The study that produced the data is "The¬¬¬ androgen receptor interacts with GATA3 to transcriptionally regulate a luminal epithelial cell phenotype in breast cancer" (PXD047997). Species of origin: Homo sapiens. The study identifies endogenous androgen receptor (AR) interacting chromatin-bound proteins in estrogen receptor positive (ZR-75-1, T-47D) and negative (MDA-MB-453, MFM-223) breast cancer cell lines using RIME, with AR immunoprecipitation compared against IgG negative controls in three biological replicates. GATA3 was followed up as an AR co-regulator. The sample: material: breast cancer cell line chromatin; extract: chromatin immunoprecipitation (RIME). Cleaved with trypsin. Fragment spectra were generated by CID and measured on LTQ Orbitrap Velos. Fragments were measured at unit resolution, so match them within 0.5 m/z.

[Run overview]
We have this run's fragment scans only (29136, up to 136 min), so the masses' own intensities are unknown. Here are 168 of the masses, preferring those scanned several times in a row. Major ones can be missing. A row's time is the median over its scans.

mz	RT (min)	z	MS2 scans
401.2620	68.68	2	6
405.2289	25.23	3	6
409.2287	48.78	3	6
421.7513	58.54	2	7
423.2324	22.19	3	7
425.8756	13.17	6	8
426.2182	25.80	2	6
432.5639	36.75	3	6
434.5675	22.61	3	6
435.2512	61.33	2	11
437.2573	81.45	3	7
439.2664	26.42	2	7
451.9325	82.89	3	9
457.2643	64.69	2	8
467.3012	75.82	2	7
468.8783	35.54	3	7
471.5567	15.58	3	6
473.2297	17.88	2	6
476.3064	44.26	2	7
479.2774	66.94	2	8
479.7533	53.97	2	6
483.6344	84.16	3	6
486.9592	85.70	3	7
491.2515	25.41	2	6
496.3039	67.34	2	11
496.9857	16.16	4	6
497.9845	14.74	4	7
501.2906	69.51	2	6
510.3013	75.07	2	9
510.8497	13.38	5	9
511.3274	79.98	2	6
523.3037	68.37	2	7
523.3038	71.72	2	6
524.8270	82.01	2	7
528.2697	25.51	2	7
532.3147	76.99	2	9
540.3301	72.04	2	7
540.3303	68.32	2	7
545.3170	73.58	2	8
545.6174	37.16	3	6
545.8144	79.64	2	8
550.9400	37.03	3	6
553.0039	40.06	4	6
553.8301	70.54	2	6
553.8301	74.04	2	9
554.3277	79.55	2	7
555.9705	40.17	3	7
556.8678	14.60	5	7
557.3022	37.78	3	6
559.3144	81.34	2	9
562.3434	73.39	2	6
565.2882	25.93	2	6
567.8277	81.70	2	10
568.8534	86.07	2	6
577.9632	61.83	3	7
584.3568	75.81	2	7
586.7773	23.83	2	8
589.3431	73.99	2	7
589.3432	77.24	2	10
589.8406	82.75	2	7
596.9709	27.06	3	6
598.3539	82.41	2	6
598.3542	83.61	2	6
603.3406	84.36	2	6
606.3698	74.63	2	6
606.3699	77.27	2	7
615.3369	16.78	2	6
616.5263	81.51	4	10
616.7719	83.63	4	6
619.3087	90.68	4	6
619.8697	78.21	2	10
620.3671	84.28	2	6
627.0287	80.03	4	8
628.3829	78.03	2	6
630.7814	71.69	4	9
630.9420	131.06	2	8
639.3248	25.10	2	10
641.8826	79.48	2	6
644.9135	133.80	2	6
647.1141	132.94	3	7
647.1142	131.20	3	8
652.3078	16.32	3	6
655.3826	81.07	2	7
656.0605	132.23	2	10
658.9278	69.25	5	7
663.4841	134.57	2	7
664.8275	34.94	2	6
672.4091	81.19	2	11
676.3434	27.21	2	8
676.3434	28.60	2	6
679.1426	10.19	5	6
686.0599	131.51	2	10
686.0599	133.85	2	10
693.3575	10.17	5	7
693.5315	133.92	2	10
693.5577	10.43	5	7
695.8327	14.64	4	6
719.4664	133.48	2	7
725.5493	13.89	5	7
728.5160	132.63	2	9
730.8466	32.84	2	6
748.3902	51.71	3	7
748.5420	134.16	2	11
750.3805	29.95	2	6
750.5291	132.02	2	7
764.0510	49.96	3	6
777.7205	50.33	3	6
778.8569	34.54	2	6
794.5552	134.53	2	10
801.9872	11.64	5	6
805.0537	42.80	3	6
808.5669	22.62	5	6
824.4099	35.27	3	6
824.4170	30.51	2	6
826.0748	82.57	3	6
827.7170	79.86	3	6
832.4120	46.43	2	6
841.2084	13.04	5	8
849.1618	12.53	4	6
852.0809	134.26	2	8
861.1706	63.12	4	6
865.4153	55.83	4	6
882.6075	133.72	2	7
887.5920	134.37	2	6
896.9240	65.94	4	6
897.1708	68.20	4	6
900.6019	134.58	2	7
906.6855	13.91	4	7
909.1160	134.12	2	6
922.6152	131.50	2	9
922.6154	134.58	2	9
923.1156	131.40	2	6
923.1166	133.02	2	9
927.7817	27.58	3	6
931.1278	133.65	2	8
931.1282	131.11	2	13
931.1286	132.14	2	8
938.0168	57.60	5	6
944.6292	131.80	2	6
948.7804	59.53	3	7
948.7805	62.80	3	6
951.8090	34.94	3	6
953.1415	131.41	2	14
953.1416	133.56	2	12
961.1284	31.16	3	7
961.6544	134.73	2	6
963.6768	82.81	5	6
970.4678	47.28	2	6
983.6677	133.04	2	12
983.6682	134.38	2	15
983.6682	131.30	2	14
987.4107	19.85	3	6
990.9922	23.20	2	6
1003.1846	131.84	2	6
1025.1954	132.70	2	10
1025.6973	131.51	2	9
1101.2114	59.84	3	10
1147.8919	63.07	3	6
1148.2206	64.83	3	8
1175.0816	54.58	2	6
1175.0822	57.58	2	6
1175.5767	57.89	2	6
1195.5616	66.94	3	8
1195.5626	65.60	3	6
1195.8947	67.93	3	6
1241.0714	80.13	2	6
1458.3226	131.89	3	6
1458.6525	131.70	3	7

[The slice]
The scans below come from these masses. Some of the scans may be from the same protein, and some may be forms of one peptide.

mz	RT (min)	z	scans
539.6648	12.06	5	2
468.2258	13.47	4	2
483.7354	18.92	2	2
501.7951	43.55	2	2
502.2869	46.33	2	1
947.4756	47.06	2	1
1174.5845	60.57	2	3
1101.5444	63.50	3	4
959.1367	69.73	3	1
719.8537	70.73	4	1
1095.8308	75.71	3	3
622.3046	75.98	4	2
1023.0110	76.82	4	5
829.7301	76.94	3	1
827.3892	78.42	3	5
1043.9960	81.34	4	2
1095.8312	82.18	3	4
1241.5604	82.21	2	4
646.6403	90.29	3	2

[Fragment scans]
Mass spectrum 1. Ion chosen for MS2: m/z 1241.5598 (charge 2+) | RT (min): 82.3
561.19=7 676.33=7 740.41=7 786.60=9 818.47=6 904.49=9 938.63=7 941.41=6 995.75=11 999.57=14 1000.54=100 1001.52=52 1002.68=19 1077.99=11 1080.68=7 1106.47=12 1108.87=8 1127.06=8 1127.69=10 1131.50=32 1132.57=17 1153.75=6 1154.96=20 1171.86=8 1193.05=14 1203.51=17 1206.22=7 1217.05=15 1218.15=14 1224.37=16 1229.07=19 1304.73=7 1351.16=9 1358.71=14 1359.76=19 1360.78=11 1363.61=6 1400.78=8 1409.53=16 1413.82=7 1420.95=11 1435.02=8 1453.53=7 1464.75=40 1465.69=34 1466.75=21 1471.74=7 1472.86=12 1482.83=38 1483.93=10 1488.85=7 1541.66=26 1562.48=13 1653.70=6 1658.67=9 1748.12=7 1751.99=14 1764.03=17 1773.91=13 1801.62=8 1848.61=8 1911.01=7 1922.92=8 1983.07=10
Interpreted peaks:
561.19  y(4)+
676.33  y(5)+
1000.54  y(8)+
1131.50  y(9)+
1358.71  y(11)+
1471.74  y(12)+
1764.03  y(14)+
1911.01  y(15)+
1482.83  b(12)+
1106.47  b(9)-H2O+
1464.75  b(12)-H2O+
1001.52  y(8)+ isotope
1132.57  y(9)+ isotope
1465.69  b(12)-H2O+ isotope
1483.93  b(12)+ isotope
Plausible peptides:
  EQQN[Deamidated]AFYEILNMPNLN[Deamidated]EEQR 0.20
  EQQ[Deamidated]NAFYEILNMPNLN[Deamidated]EEQR 0.15
  EQ[Deamidated]QNAFYEILNMPNLN[Deamidated]EEQR 0.15
  EQQN[Deamidated]AFYEILNMPN[Deamidated]LNEEQR 0.05
Positional isomers that this scan does not fully resolve.

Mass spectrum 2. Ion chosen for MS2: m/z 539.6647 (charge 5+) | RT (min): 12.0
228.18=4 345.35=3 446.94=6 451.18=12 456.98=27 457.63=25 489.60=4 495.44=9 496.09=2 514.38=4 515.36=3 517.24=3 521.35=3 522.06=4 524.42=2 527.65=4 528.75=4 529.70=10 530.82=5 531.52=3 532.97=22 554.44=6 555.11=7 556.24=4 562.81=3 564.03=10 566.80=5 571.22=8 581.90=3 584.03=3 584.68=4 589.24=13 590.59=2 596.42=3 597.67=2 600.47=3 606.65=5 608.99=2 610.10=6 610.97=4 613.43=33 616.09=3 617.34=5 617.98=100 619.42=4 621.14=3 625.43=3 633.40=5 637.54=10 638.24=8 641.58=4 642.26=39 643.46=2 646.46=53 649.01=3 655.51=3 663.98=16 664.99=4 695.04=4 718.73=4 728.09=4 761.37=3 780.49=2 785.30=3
Interpreted peaks:
600.47  y(6)+
564.03  y(11)++
456.98  y(13)+++
495.44  y(14)+++
228.18  b(2)+
613.43  b(6)+
663.98  b(12)++
617.98  b(17)+++
Plausible peptides:
  LNDAQAPKEEDN[Deamidated]NKPGKEDGNKPGK 0.20
  LNDAQAPKEEDNN[Deamidated]KPGKEDGNKPGK 0.15
Positional isomers that this scan does not fully resolve.

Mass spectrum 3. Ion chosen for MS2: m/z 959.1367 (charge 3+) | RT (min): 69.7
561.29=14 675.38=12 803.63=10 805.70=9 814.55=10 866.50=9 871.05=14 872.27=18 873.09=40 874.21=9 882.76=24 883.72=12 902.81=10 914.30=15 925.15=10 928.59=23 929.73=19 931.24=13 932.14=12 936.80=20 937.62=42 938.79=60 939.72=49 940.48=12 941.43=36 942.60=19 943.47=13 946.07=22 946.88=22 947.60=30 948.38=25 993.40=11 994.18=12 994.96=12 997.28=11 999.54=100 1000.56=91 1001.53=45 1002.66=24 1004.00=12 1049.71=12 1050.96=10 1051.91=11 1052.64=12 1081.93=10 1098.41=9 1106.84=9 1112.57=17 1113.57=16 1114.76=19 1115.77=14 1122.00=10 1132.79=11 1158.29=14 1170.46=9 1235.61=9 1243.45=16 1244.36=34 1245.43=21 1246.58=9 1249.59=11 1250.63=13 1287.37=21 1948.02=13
Interpreted peaks:
561.29  y(4)+
675.38  y(5)+
999.54  y(8)+
1112.57  y(9)+
1249.59  y(10)+
993.40  y(16)++
882.76  b(14)++
938.79  b(15)++
1158.29  b(19)++
1287.37  b(21)++
872.27  y(21)+++ or b(7)-H2O+
1243.45  y(20)++ or a(10)+
Plausible peptides:
  FNKEQQN[Deamidated]AFYEILHLPNLNEEQR 0.40
  FNKEQ[Deamidated]QNAFYEILHLPNLNEEQR 0.10
  FNKEQQNAFYEILHLPN[Deamidated]LNEEQR 0.10
  FN[Deamidated]KEQQNAFYEILHLPNLNEEQR 0.05
Positional isomers that this scan does not fully resolve.

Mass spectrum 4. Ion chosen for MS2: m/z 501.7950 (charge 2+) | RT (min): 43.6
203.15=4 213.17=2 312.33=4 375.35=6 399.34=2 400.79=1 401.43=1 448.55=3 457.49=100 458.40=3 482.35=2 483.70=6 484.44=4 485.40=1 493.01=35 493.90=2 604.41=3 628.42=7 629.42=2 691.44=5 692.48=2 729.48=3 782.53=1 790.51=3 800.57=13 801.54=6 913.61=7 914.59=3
Interpreted peaks:
203.15  y(2)+
375.35  y(4)+
604.41  y(6)+
691.44  y(7)+
790.51  y(8)+
213.17  b(2)+
312.33  b(3)+
399.34  b(4)+
628.42  b(6)+
729.48  b(7)+
800.57  b(8)+
913.61  b(9)+
482.35  b(5)-H2O+
782.53  b(8)-H2O+
493.01  prec-H2O++
629.42  b(6)+ isotope
692.48  y(7)+ isotope
801.54  b(8)+ isotope
914.59  b(9)+ isotope
Plausible peptides:
  LVVSTQTALA 0.99

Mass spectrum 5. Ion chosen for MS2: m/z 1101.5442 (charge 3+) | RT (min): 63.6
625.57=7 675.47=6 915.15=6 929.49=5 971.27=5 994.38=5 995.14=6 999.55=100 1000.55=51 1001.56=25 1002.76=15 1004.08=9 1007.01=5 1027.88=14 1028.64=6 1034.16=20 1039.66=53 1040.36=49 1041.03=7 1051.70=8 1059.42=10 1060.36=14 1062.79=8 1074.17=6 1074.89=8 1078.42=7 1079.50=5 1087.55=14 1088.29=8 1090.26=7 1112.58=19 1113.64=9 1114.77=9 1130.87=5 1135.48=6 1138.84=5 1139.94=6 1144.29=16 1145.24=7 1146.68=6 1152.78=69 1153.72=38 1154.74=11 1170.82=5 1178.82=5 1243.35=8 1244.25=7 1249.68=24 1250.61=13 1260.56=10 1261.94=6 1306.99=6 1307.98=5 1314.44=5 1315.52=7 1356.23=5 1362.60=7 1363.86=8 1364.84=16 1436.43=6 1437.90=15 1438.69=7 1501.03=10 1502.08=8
Interpreted peaks:
675.47  y(5)+
999.55  y(8)+
1112.58  y(9)+
1249.68  y(10)+
1114.77  y(18)++
1178.82  y(19)++
1243.35  y(20)++
1437.90  y(23)++
1039.66  y(25)+++
971.27  b(16)++
1027.88  b(17)++
1152.78  b(19)++
1436.43  b(24)++
1501.03  b(25)++
929.49  b(8)-H2O+
1000.55  y(8)+ isotope
1113.64  y(9)+ isotope
1250.61  y(10)+ isotope
Plausible peptides:
  ADNKFNKEQQNAFYEILHLPNLNEEQR 0.99

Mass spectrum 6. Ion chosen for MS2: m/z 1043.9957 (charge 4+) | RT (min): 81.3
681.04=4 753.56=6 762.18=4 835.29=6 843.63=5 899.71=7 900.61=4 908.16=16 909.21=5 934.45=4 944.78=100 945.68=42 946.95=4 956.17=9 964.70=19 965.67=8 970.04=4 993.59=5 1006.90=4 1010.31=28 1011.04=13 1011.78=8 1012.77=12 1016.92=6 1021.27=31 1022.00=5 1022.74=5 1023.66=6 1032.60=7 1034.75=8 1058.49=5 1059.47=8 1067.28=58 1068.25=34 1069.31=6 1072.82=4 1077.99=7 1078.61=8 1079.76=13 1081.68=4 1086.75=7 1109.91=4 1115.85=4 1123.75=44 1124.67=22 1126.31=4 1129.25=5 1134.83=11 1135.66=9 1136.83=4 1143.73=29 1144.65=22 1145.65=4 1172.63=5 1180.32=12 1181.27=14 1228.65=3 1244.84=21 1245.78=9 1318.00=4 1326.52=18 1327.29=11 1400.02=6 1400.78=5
Interpreted peaks:
944.78  y(16)++
1010.31  y(17)++
1067.28  y(18)++
1180.32  y(20)++
1244.84  y(21)++
1326.52  y(22)++
934.45  b(8)+
908.16  b(15)++
964.70  b(16)++
1021.27  b(17)++
1077.99  b(18)++
1143.73  b(19)++
1123.75  y(19)++ or y(28)+++
Plausible peptides:
  ADN[Deamidated]NFNKEQQNAFYEILNMPNLNEEQRN[Deamidated]GFIQSLK 0.10
  ADNN[Deamidated]FNKEQQNAFYEILNMPNLNEEQRN[Deamidated]GFIQSLK 0.10
  ADNNFN[Deamidated]KEQQNAFYEILNMPNLNEEQRN[Deamidated]GFIQSLK 0.10
  ADNNFNKEQQN[Deamidated]AFYEILNMPNLNEEQRN[Deamidated]GFIQSLK 0.05
Positional isomers that this scan does not fully resolve.

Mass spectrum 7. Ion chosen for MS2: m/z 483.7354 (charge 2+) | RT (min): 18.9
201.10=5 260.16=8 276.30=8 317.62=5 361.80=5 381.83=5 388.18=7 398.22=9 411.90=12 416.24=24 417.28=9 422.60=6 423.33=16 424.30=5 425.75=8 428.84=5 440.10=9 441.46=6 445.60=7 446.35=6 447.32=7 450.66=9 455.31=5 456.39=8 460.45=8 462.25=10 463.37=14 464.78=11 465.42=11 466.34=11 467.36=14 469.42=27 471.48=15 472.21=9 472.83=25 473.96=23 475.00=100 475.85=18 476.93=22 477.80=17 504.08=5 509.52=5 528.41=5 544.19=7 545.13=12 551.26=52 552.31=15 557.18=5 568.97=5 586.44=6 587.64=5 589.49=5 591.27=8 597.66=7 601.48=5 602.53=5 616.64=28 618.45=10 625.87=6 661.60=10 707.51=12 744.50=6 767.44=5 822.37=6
Interpreted peaks:
276.30  y(2)+
423.33  y(3)+
551.26  y(4)+
707.51  y(6)+
822.37  y(7)+
411.90  y(7)++
260.16  b(3)+
416.24  b(5)+
544.19  b(6)+
398.22  b(5)-H2O+
475.00  prec-H2O++
417.28  b(5)+ isotope
424.30  y(3)+ isotope
552.31  y(4)+ isotope
Plausible peptides:
  SGDGVQFTR 0.99

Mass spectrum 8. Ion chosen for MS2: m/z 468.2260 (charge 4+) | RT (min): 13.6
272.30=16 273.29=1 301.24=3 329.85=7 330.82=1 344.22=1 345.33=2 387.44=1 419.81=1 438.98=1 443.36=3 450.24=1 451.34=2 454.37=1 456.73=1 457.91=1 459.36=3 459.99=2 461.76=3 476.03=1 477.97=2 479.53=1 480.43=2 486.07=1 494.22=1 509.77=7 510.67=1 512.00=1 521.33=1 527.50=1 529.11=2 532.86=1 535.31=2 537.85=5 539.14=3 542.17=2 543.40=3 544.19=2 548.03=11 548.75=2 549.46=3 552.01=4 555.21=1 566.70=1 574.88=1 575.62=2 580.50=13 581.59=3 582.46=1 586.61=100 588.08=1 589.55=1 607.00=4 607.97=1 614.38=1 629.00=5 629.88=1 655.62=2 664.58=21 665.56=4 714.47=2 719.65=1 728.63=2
Interpreted peaks:
301.24  y(3)+
580.50  y(10)++
629.00  y(11)++
664.58  y(12)++
548.03  y(15)+++
586.61  y(16)+++
543.40  b(5)+
272.30  b(5)++
549.46  b(10)++
607.00  b(11)++
Plausible peptides:
  LN[Deamidated]DAQAPKEEDNN[Deamidated]KPGK 0.45
  LN[Deamidated]DAQAPKEEDN[Deamidated]NKPGK 0.35
  LNDAQ[Deamidated]APKEEDNN[Deamidated]KPGK 0.10
  LNDAQ[Deamidated]APKEEDN[Deamidated]NKPGK 0.05
Positional isomers that this scan does not fully resolve.

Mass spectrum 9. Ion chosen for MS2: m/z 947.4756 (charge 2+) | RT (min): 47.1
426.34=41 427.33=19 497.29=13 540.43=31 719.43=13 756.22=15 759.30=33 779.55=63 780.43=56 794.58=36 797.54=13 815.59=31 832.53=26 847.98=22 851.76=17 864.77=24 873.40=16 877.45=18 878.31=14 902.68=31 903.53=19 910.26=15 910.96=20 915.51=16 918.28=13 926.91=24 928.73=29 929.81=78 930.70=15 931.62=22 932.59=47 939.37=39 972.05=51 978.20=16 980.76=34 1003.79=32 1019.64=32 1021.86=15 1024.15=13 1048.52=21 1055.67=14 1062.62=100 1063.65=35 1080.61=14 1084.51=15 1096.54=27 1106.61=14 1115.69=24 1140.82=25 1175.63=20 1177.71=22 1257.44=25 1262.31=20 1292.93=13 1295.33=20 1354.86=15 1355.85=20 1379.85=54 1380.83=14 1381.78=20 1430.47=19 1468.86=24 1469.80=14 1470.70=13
Interpreted peaks:
426.34  y(4)+
540.43  y(5)+
779.55  y(8)+
1062.62  y(11)+
1175.63  y(12)+
1379.85  y(14)+
847.98  y(17)++
719.43  b(7)+
832.53  b(8)+
1115.69  b(11)+
1354.86  b(14)+
1468.86  b(15)+
497.29  b(5)-H2O+
815.59  b(8)-NH3+
1063.65  y(11)+ isotope
1380.83  y(14)+ isotope
1469.80  b(15)+ isotope
Plausible peptides:
  AQESVGFLDPAPAANPGPR 0.90

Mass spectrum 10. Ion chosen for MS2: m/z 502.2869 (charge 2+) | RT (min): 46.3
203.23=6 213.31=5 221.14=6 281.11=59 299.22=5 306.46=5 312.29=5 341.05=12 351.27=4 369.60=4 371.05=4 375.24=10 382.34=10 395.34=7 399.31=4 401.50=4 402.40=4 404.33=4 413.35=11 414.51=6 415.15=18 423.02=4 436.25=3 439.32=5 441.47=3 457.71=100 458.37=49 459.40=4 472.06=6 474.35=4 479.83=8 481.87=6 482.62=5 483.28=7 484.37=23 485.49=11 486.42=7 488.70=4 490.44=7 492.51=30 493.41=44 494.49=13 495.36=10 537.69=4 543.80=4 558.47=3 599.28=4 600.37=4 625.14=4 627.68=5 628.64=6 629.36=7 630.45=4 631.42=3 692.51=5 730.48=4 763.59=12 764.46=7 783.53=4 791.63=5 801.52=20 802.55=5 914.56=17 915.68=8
Compared with scan 4, the neutral mass is about 0.98 Da heavier. Shared peaks include scan 4's b(2)+, b(3)+, b(4)+, y(2)+ and y(4)+.
Interpreted peaks:
203.23  y(2)+
375.24  y(4)+
692.51  y(7)+
213.31  b(2)+
312.29  b(3)+
399.31  b(4)+
629.36  b(6)+
730.48  b(7)+
801.52  b(8)+
914.56  b(9)+
783.53  b(8)-H2O+
493.41  prec-H2O++
802.55  b(8)+ isotope
915.68  b(9)+ isotope
Plausible peptides:
  LVVSTQ[Deamidated]TALA 0.95

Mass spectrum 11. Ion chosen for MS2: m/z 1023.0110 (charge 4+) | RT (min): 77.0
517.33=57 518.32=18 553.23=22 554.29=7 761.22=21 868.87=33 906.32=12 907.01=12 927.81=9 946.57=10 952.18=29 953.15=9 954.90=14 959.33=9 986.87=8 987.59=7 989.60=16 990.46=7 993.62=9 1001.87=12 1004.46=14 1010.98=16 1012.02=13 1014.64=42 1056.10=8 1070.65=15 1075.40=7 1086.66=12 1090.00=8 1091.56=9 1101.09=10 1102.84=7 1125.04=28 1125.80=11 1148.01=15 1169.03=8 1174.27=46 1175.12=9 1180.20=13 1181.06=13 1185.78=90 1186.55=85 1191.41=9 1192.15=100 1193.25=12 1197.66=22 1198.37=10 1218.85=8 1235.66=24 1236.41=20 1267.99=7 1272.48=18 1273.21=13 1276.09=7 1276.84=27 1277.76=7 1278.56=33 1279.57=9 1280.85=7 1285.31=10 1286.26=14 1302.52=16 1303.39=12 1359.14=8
Interpreted peaks:
517.33  y(5)+
1075.40  y(10)+
1090.00  y(19)++
1302.52  y(23)++
868.87  y(23)+++
1359.14  y(24)++
1285.31  b(21)++
1286.26  b(33)+++
553.23  b(5)-H2O+
1276.09  b(21)-H2O++
906.32  y(24)+++ or b(15)++
518.32  y(5)+ isotope
Plausible peptides:
  EQQNAFYEILHLPNLTEEQRN[Deamidated]GFIQSLKDDPSVSK 0.55
  EQQNAFYEILHLPN[Deamidated]LTEEQRNGFIQSLKDDPSVSK 0.10
  EQQNAFYEILHLPNLTEEQRNGFIQ[Deamidated]SLKDDPSVSK 0.05
  EQQNAFYEILHLPNLTEEQ[Deamidated]RNGFIQSLKDDPSVSK 0.05
Positional isomers that this scan does not fully resolve.

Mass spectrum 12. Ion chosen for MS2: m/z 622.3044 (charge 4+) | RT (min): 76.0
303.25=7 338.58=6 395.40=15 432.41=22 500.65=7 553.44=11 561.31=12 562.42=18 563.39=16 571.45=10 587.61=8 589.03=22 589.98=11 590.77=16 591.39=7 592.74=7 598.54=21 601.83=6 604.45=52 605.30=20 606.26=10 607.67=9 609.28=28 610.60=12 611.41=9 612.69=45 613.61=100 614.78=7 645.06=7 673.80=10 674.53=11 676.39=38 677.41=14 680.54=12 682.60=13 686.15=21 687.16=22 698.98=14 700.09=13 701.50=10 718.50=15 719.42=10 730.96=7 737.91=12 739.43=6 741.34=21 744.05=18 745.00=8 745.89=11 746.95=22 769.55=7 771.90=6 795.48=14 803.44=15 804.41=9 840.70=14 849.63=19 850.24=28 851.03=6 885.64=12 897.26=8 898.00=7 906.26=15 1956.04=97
Interpreted peaks:
303.25  y(2)+
432.41  y(3)+
561.31  y(4)+
676.39  y(5)+
395.40  y(6)++
682.60  y(11)++
803.44  y(13)++
590.77  y(14)+++
571.45  b(5)+
718.50  b(6)+
562.42  b(9)++
849.63  b(14)++
906.26  b(15)++
553.44  b(5)-H2O+
840.70  b(14)-H2O++
897.26  b(15)-H2O++
701.50  b(6)-NH3+ or y(17)+++
744.05  b(12)++ or y(18)+++
677.41  y(5)+ isotope
Plausible peptides:
  EQQNAFYEILHLPNLN[Deamidated]EEQR 0.95

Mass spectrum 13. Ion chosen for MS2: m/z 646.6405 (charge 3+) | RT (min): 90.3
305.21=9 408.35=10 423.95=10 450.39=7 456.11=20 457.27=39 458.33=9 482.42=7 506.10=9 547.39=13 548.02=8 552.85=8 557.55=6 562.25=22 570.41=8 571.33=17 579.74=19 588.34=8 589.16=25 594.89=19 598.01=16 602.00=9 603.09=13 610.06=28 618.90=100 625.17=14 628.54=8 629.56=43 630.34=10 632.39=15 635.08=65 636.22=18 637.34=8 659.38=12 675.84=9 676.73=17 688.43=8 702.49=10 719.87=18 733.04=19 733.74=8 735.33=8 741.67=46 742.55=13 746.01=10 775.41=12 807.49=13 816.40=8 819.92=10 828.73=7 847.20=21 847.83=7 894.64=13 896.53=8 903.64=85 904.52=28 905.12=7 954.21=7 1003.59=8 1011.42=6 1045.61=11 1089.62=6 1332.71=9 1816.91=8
Interpreted peaks:
457.27  y(4)+
588.34  y(5)+
702.49  y(6)+
571.33  b(5)+
506.10  b(8)++
562.25  b(9)++
618.90  b(10)++
675.84  b(11)++
741.67  b(12)++
847.20  b(14)++
903.64  b(15)++
570.41  y(5)-H2O+
610.06  b(10)-H2O++
1332.71  b(11)-H2O+
894.64  b(15)-H2O++
458.33  y(4)+ isotope
Plausible peptides:
  EQQNAFYEILNMPNLN 0.90

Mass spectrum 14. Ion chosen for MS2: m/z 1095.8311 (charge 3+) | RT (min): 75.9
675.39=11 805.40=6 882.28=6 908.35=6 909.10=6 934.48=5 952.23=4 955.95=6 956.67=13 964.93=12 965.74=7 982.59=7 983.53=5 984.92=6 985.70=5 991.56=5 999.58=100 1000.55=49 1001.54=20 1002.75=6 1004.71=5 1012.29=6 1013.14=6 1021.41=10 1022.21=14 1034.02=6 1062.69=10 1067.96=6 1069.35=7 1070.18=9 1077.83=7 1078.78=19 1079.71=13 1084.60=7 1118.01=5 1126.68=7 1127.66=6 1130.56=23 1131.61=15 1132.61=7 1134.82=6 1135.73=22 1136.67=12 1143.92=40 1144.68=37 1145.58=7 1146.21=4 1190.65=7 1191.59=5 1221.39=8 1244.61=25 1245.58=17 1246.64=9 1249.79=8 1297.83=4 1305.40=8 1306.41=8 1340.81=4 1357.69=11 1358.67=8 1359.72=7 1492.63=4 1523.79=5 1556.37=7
Interpreted peaks:
675.39  y(5)+
999.58  y(8)+
1130.56  y(9)+
1244.61  y(10)+
1357.69  y(11)+
805.40  b(7)+
934.48  b(8)+
1190.65  b(10)+
1523.79  b(13)+
964.93  b(16)++
1021.41  b(17)++
1078.78  b(18)++
1143.92  b(19)++
1249.79  b(21)++
1306.41  b(22)++
1556.37  b(26)++
1000.55  y(8)+ isotope
1131.61  y(9)+ isotope
1191.59  b(10)+ isotope
1245.58  y(10)+ isotope
Plausible peptides:
  ADN[Deamidated]NFNKEQQN[Deamidated]AFYEILNMPNLNEEQR 0.20
  ADN[Deamidated]NFNKEQQ[Deamidated]NAFYEILNMPNLNEEQR 0.20
  ADN[Deamidated]NFNKEQ[Deamidated]QNAFYEILNMPNLNEEQR 0.10
  ADNN[Deamidated]FNKEQQN[Deamidated]AFYEILNMPNLNEEQR 0.10
Positional isomers that this scan does not fully resolve.

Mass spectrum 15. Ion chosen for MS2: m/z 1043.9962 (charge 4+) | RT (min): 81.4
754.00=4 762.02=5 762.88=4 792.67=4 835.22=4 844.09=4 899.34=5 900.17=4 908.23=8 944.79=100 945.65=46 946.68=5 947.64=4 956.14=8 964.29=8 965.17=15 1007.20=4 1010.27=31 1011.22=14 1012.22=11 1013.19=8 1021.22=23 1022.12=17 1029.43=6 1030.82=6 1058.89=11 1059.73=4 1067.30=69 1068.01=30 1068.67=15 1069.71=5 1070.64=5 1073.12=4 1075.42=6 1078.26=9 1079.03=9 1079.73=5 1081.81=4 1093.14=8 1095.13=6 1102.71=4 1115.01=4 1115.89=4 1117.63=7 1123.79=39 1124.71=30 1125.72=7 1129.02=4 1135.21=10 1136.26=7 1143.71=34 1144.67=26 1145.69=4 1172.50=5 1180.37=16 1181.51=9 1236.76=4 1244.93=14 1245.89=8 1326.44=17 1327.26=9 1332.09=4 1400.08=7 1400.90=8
Interpreted peaks:
944.79  y(16)++
1010.27  y(17)++
1067.30  y(18)++
1180.37  y(20)++
1244.93  y(21)++
1326.44  y(22)++
908.23  b(15)++
964.29  b(16)++
1021.22  b(17)++
1078.26  b(18)++
1143.71  b(19)++
1172.50  b(10)-H2O+
1123.79  y(19)++ or y(28)+++
Plausible peptides:
  ADN[Deamidated]NFNKEQQNAFYEILNMPNLNEEQRN[Deamidated]GFIQSLK 0.10
  ADNNFNKEQQN[Deamidated]AFYEILNMPNLNEEQRN[Deamidated]GFIQSLK 0.10
  ADNN[Deamidated]FNKEQQNAFYEILNMPNLNEEQRN[Deamidated]GFIQSLK 0.10
  ADNNFN[Deamidated]KEQQNAFYEILNMPNLNEEQRN[Deamidated]GFIQSLK 0.05
Positional isomers that this scan does not fully resolve.

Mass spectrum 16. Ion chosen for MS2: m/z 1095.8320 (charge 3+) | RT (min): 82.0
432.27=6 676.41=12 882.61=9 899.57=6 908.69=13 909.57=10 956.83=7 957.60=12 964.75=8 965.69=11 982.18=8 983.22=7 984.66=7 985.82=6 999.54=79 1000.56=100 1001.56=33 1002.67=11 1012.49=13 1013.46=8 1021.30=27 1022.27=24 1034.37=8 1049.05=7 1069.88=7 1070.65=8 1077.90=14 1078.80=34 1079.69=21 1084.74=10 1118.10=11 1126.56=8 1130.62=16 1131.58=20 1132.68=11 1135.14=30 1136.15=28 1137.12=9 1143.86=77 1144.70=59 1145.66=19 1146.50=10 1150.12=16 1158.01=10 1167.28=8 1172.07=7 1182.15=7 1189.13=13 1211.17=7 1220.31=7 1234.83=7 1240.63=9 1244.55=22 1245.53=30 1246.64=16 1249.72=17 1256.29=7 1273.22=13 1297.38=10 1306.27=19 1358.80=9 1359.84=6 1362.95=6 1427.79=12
Interpreted peaks:
432.27  y(3)+
1000.56  y(8)+
1131.58  y(9)+
1245.53  y(10)+
1358.80  y(11)+
882.61  y(14)++
1049.05  y(17)++
676.41  b(6)+
964.75  b(16)++
1021.30  b(17)++
1077.90  b(18)++
1143.86  b(19)++
1249.72  b(21)++
1240.63  b(21)-H2O++
1001.56  y(8)+ isotope
1132.68  y(9)+ isotope
1246.64  y(10)+ isotope
1359.84  y(11)+ isotope
Plausible peptides:
  ADNNFNKEQQN[Deamidated]AFYEILNMPN[Deamidated]LNEEQR 0.20
  ADNNFNKEQQN[Deamidated]AFYEILNMPNLN[Deamidated]EEQR 0.10
Positional isomers that this scan does not fully resolve.

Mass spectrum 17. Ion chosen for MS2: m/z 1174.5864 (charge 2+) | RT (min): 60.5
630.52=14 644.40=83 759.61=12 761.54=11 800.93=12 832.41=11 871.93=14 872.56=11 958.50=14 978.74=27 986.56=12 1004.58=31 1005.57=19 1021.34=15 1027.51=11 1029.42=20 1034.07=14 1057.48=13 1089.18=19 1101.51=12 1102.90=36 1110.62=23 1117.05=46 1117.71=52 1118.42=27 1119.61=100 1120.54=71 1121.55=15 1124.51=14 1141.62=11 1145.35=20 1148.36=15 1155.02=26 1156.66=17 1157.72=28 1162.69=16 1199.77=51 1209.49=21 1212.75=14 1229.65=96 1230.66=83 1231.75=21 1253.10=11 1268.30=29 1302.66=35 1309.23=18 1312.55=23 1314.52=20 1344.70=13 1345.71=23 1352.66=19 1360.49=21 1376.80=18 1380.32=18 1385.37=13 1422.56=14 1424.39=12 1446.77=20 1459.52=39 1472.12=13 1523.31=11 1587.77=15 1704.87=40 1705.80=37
Interpreted peaks:
644.40  y(6)+
759.61  y(7)+
1229.65  y(12)+
1344.70  y(13)+
1587.77  y(15)+
958.50  y(18)++
1117.05  y(21)++
761.54  b(7)+
1004.58  b(9)+
1119.61  b(10)+
1704.87  b(16)+
872.56  b(8)-NH3+
986.56  b(9)-H2O+
1101.51  b(10)-H2O+
1005.57  b(9)+ isotope
1120.54  b(10)+ isotope
1230.66  y(12)+ isotope
1705.80  b(16)+ isotope
Plausible peptides:
  N[Deamidated]GFIQSLKDDPSQSAN[Deamidated]LLAEAK 0.85

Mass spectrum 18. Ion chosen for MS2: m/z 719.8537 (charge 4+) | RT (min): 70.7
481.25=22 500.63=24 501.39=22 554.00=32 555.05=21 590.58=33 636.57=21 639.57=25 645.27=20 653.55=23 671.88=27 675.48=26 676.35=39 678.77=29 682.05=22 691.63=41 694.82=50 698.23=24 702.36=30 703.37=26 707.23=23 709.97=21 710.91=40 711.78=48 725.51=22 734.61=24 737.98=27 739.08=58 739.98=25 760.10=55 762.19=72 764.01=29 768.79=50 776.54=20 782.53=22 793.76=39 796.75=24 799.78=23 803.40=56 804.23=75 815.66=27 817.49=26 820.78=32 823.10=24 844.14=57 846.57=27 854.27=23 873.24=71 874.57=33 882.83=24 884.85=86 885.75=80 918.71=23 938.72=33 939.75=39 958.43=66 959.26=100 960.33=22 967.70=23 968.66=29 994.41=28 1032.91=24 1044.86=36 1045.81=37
Interpreted peaks:
676.35  y(5)+
739.08  y(12)++
803.40  y(13)++
884.85  y(14)++
590.58  y(14)+++
958.43  y(15)++
776.54  b(6)+
481.25  b(8)++
636.57  b(10)++
1044.86  b(17)++
Plausible peptides:
  FN[Deamidated]KEQQNAFYEILHLPNLN[Deamidated]EEQR 0.15
  FNKEQ[Deamidated]QNAFYEILHLPNLN[Deamidated]EEQR 0.15
  FNKEQQ[Deamidated]NAFYEILHLPNLN[Deamidated]EEQR 0.10
  FN[Deamidated]KEQQNAFYEILHLPNLNEEQ[Deamidated]R 0.10
Positional isomers that this scan does not fully resolve.

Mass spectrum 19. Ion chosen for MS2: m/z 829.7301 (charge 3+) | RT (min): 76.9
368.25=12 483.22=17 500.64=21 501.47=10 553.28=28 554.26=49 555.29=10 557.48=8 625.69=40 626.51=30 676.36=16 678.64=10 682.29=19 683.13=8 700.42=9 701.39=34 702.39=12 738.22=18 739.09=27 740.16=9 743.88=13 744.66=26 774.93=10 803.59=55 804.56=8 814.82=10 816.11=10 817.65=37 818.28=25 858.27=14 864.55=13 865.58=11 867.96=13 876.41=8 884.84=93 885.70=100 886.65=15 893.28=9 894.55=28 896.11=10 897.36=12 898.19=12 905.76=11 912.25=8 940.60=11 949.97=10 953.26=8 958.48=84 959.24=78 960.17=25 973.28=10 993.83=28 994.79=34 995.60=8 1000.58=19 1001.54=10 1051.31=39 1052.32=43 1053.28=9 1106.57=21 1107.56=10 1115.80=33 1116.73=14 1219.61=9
Interpreted peaks:
676.36  y(5)+
1000.58  y(8)+
557.48  y(9)++
625.69  y(10)++
682.29  y(11)++
739.09  y(12)++
803.59  y(13)++
884.84  y(14)++
958.48  y(15)++
1051.31  y(17)++
1115.80  y(18)++
744.66  b(12)++
368.25  b(3)-H2O+
483.22  b(4)-H2O+
554.26  b(5)-H2O+
1219.61  b(10)-H2O+
701.39  y(17)+++ or b(6)-H2O+
1106.57  b(9)-H2O+ or y(18)-H2O++
555.29  b(5)-H2O+ isotope
1001.54  y(8)+ isotope
Plausible peptides:
  EQQN[Deamidated]AFYEILHLPNLN[Deamidated]EEQR 0.45
  EQQN[Deamidated]AFYEILHLPNLNEEQ[Deamidated]R 0.20
  EQQ[Deamidated]NAFYEILHLPNLN[Deamidated]EEQR 0.15
  EQQ[Deamidated]NAFYEILHLPNLNEEQ[Deamidated]R 0.05
Positional isomers that this scan does not fully resolve.

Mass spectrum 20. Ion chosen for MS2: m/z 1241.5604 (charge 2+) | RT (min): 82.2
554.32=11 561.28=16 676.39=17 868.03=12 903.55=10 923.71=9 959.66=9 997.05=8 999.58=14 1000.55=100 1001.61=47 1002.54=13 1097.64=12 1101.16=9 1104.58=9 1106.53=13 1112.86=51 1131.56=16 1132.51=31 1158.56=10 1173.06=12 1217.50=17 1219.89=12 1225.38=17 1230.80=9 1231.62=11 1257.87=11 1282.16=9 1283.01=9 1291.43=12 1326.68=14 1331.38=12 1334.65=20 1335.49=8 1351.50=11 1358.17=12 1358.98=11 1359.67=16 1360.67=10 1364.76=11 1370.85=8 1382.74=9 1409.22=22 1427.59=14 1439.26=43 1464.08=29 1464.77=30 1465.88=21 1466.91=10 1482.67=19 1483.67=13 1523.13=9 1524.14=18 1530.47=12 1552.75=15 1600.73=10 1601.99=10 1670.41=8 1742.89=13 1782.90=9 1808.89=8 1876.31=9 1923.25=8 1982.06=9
Interpreted peaks:
561.28  y(4)+
676.39  y(5)+
903.55  y(7)+
1000.55  y(8)+
1131.56  y(9)+
1600.73  y(13)+
1982.06  y(16)+
1112.86  y(18)++
1482.67  b(12)+
554.32  b(5)-H2O+
1106.53  b(9)-H2O+
1334.65  b(11)-NH3+
1464.77  b(12)-H2O+
1001.61  y(8)+ isotope
1335.49  b(11)-NH3+ isotope
1465.88  b(12)-H2O+ isotope
1483.67  b(12)+ isotope
Plausible peptides:
  EQQN[Deamidated]AFYEILNMPNLN[Deamidated]EEQR 0.40
  EQQ[Deamidated]NAFYEILNMPNLN[Deamidated]EEQR 0.10
  EQQNAFYEILN[Deamidated]MPNLN[Deamidated]EEQR 0.10
  EQ[Deamidated]QNAFYEILNMPNLN[Deamidated]EEQR 0.10
Positional isomers that this scan does not fully resolve.

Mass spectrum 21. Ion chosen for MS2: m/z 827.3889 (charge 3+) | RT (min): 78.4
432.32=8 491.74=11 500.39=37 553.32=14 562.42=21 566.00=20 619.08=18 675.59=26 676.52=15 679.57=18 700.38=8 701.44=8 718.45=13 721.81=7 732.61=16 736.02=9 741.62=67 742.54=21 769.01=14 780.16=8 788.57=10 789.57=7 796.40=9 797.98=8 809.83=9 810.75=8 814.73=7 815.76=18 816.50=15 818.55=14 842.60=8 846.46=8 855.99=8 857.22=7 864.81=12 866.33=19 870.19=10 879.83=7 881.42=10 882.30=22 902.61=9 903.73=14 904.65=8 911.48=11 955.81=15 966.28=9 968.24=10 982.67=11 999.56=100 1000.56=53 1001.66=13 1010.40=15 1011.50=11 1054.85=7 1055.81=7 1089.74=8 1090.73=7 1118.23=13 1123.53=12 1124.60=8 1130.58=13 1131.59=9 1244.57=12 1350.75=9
Against scan 13, the neutral mass is about 542.25 Da heavier. The peaks in common include scan 13's b(10)++, b(12)++ and b(15)++. Moved by the same mass: that scan's y(4)+ to 999.56 (y(8)+ here), y(5)+ to 1130.58 (y(9)+ here), y(6)+ to 1244.57 (y(10)+ here).
Interpreted peaks:
432.32  y(3)+
675.59  y(5)+
788.57  y(6)+
902.61  y(7)+
999.56  y(8)+
1130.58  y(9)+
566.00  y(9)++
1244.57  y(10)+
679.57  y(11)++
736.02  y(12)++
882.30  y(14)++
955.81  y(15)++
500.39  b(4)+
718.45  b(6)+
881.42  b(7)+
1010.40  b(8)+
1123.53  b(9)+
619.08  b(10)++
1350.75  b(11)+
741.62  b(12)++
903.73  b(15)++
1089.74  b(18)++
553.32  b(5)-H2O+
700.38  b(6)-H2O+
701.44  b(6)-NH3+
732.61  b(12)-H2O++
676.52  y(5)+ isotope
1000.56  y(8)+ isotope
1011.50  b(8)+ isotope
1124.60  b(9)+ isotope
1131.59  y(9)+ isotope
Plausible peptides:
  EQQNAFYEILNMPNLNEEQR 0.99

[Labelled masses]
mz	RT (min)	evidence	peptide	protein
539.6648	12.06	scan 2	LNDAQAPKEEDN[Deamidated]NKPGKEDGNKPGK (only a guess)	spa of Staphylococcus aureus, a contaminant, if the peptide is right
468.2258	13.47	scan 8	LN[Deamidated]DAQAPKEEDNN[Deamidated]KPGK (site uncertain)	spa of Staphylococcus aureus, a contaminant
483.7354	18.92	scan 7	SGDGVQFTR	MAPKBP1
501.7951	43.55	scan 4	LVVSTQTALA	ALB of Bos taurus, a contaminant
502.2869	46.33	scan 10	LVVSTQ[Deamidated]TALA	ALB of Bos taurus, a contaminant
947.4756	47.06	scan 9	AQESVGFLDPAPAANPGPR	MAPKBP1
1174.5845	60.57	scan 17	N[Deamidated]GFIQSLKDDPSQSAN[Deamidated]LLAEAK	spa of Staphylococcus aureus, a contaminant
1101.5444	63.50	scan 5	ADNKFNKEQQNAFYEILHLPNLNEEQR	spa of Staphylococcus aureus, a contaminant
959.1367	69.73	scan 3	FNKEQQN[Deamidated]AFYEILHLPNLNEEQR (only a guess)	spa of Staphylococcus aureus, a contaminant, if the peptide is right
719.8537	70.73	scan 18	FN[Deamidated]KEQQNAFYEILHLPNLN[Deamidated]EEQR (only a guess)	spa of Staphylococcus aureus, a contaminant, if the peptide is right
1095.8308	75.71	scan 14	ADN[Deamidated]NFNKEQQN[Deamidated]AFYEILNMPNLNEEQR (only a guess)	spa of Staphylococcus aureus, a contaminant, if the peptide is right
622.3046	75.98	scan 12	EQQNAFYEILHLPNLN[Deamidated]EEQR	spa of Staphylococcus aureus, a contaminant
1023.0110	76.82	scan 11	EQQNAFYEILHLPNLTEEQRN[Deamidated]GFIQSLKDDPSVSK (uncertain)	spa of Staphylococcus aureus, a contaminant, if the peptide is right
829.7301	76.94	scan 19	EQQN[Deamidated]AFYEILHLPNLN[Deamidated]EEQR (site uncertain)	spa of Staphylococcus aureus, a contaminant
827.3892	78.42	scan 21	EQQNAFYEILNMPNLNEEQR	spa of Staphylococcus aureus, a contaminant
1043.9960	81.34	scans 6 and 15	ADN[Deamidated]NFNKEQQNAFYEILNMPNLNEEQRN[Deamidated]GFIQSLK (only a guess)	spa of Staphylococcus aureus, a contaminant, if the peptide is right
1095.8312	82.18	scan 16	ADNNFNKEQQN[Deamidated]AFYEILNMPN[Deamidated]LNEEQR (only a guess)	spa of Staphylococcus aureus, a contaminant, if the peptide is right
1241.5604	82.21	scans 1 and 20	EQQN[Deamidated]AFYEILNMPNLN[Deamidated]EEQR (only a guess)	spa of Staphylococcus aureus, a contaminant, if the peptide is right
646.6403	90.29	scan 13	EQQNAFYEILNMPNLN	spa of Staphylococcus aureus, a contaminant

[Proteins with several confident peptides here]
- Scans 5, 8, 12, 13, 17, 19 and 21: 6 peptides of Immunoglobulin G-binding protein A (spa, P38507, Staphylococcus aureus), a common contaminant. These scans cover residues 161-202, 212-238 and 320-336 of its 508 residues. Scans 1, 2, 3, 6, 11, 14, 15, 16, 18 and 20 may belong here too.
- Scans 7 and 9: 2 peptides of Mitogen-activated protein kinase-binding protein 1 (MAPKBP1, O60336). These scans cover residues 601-609 and 834-852 of its 1514 residues.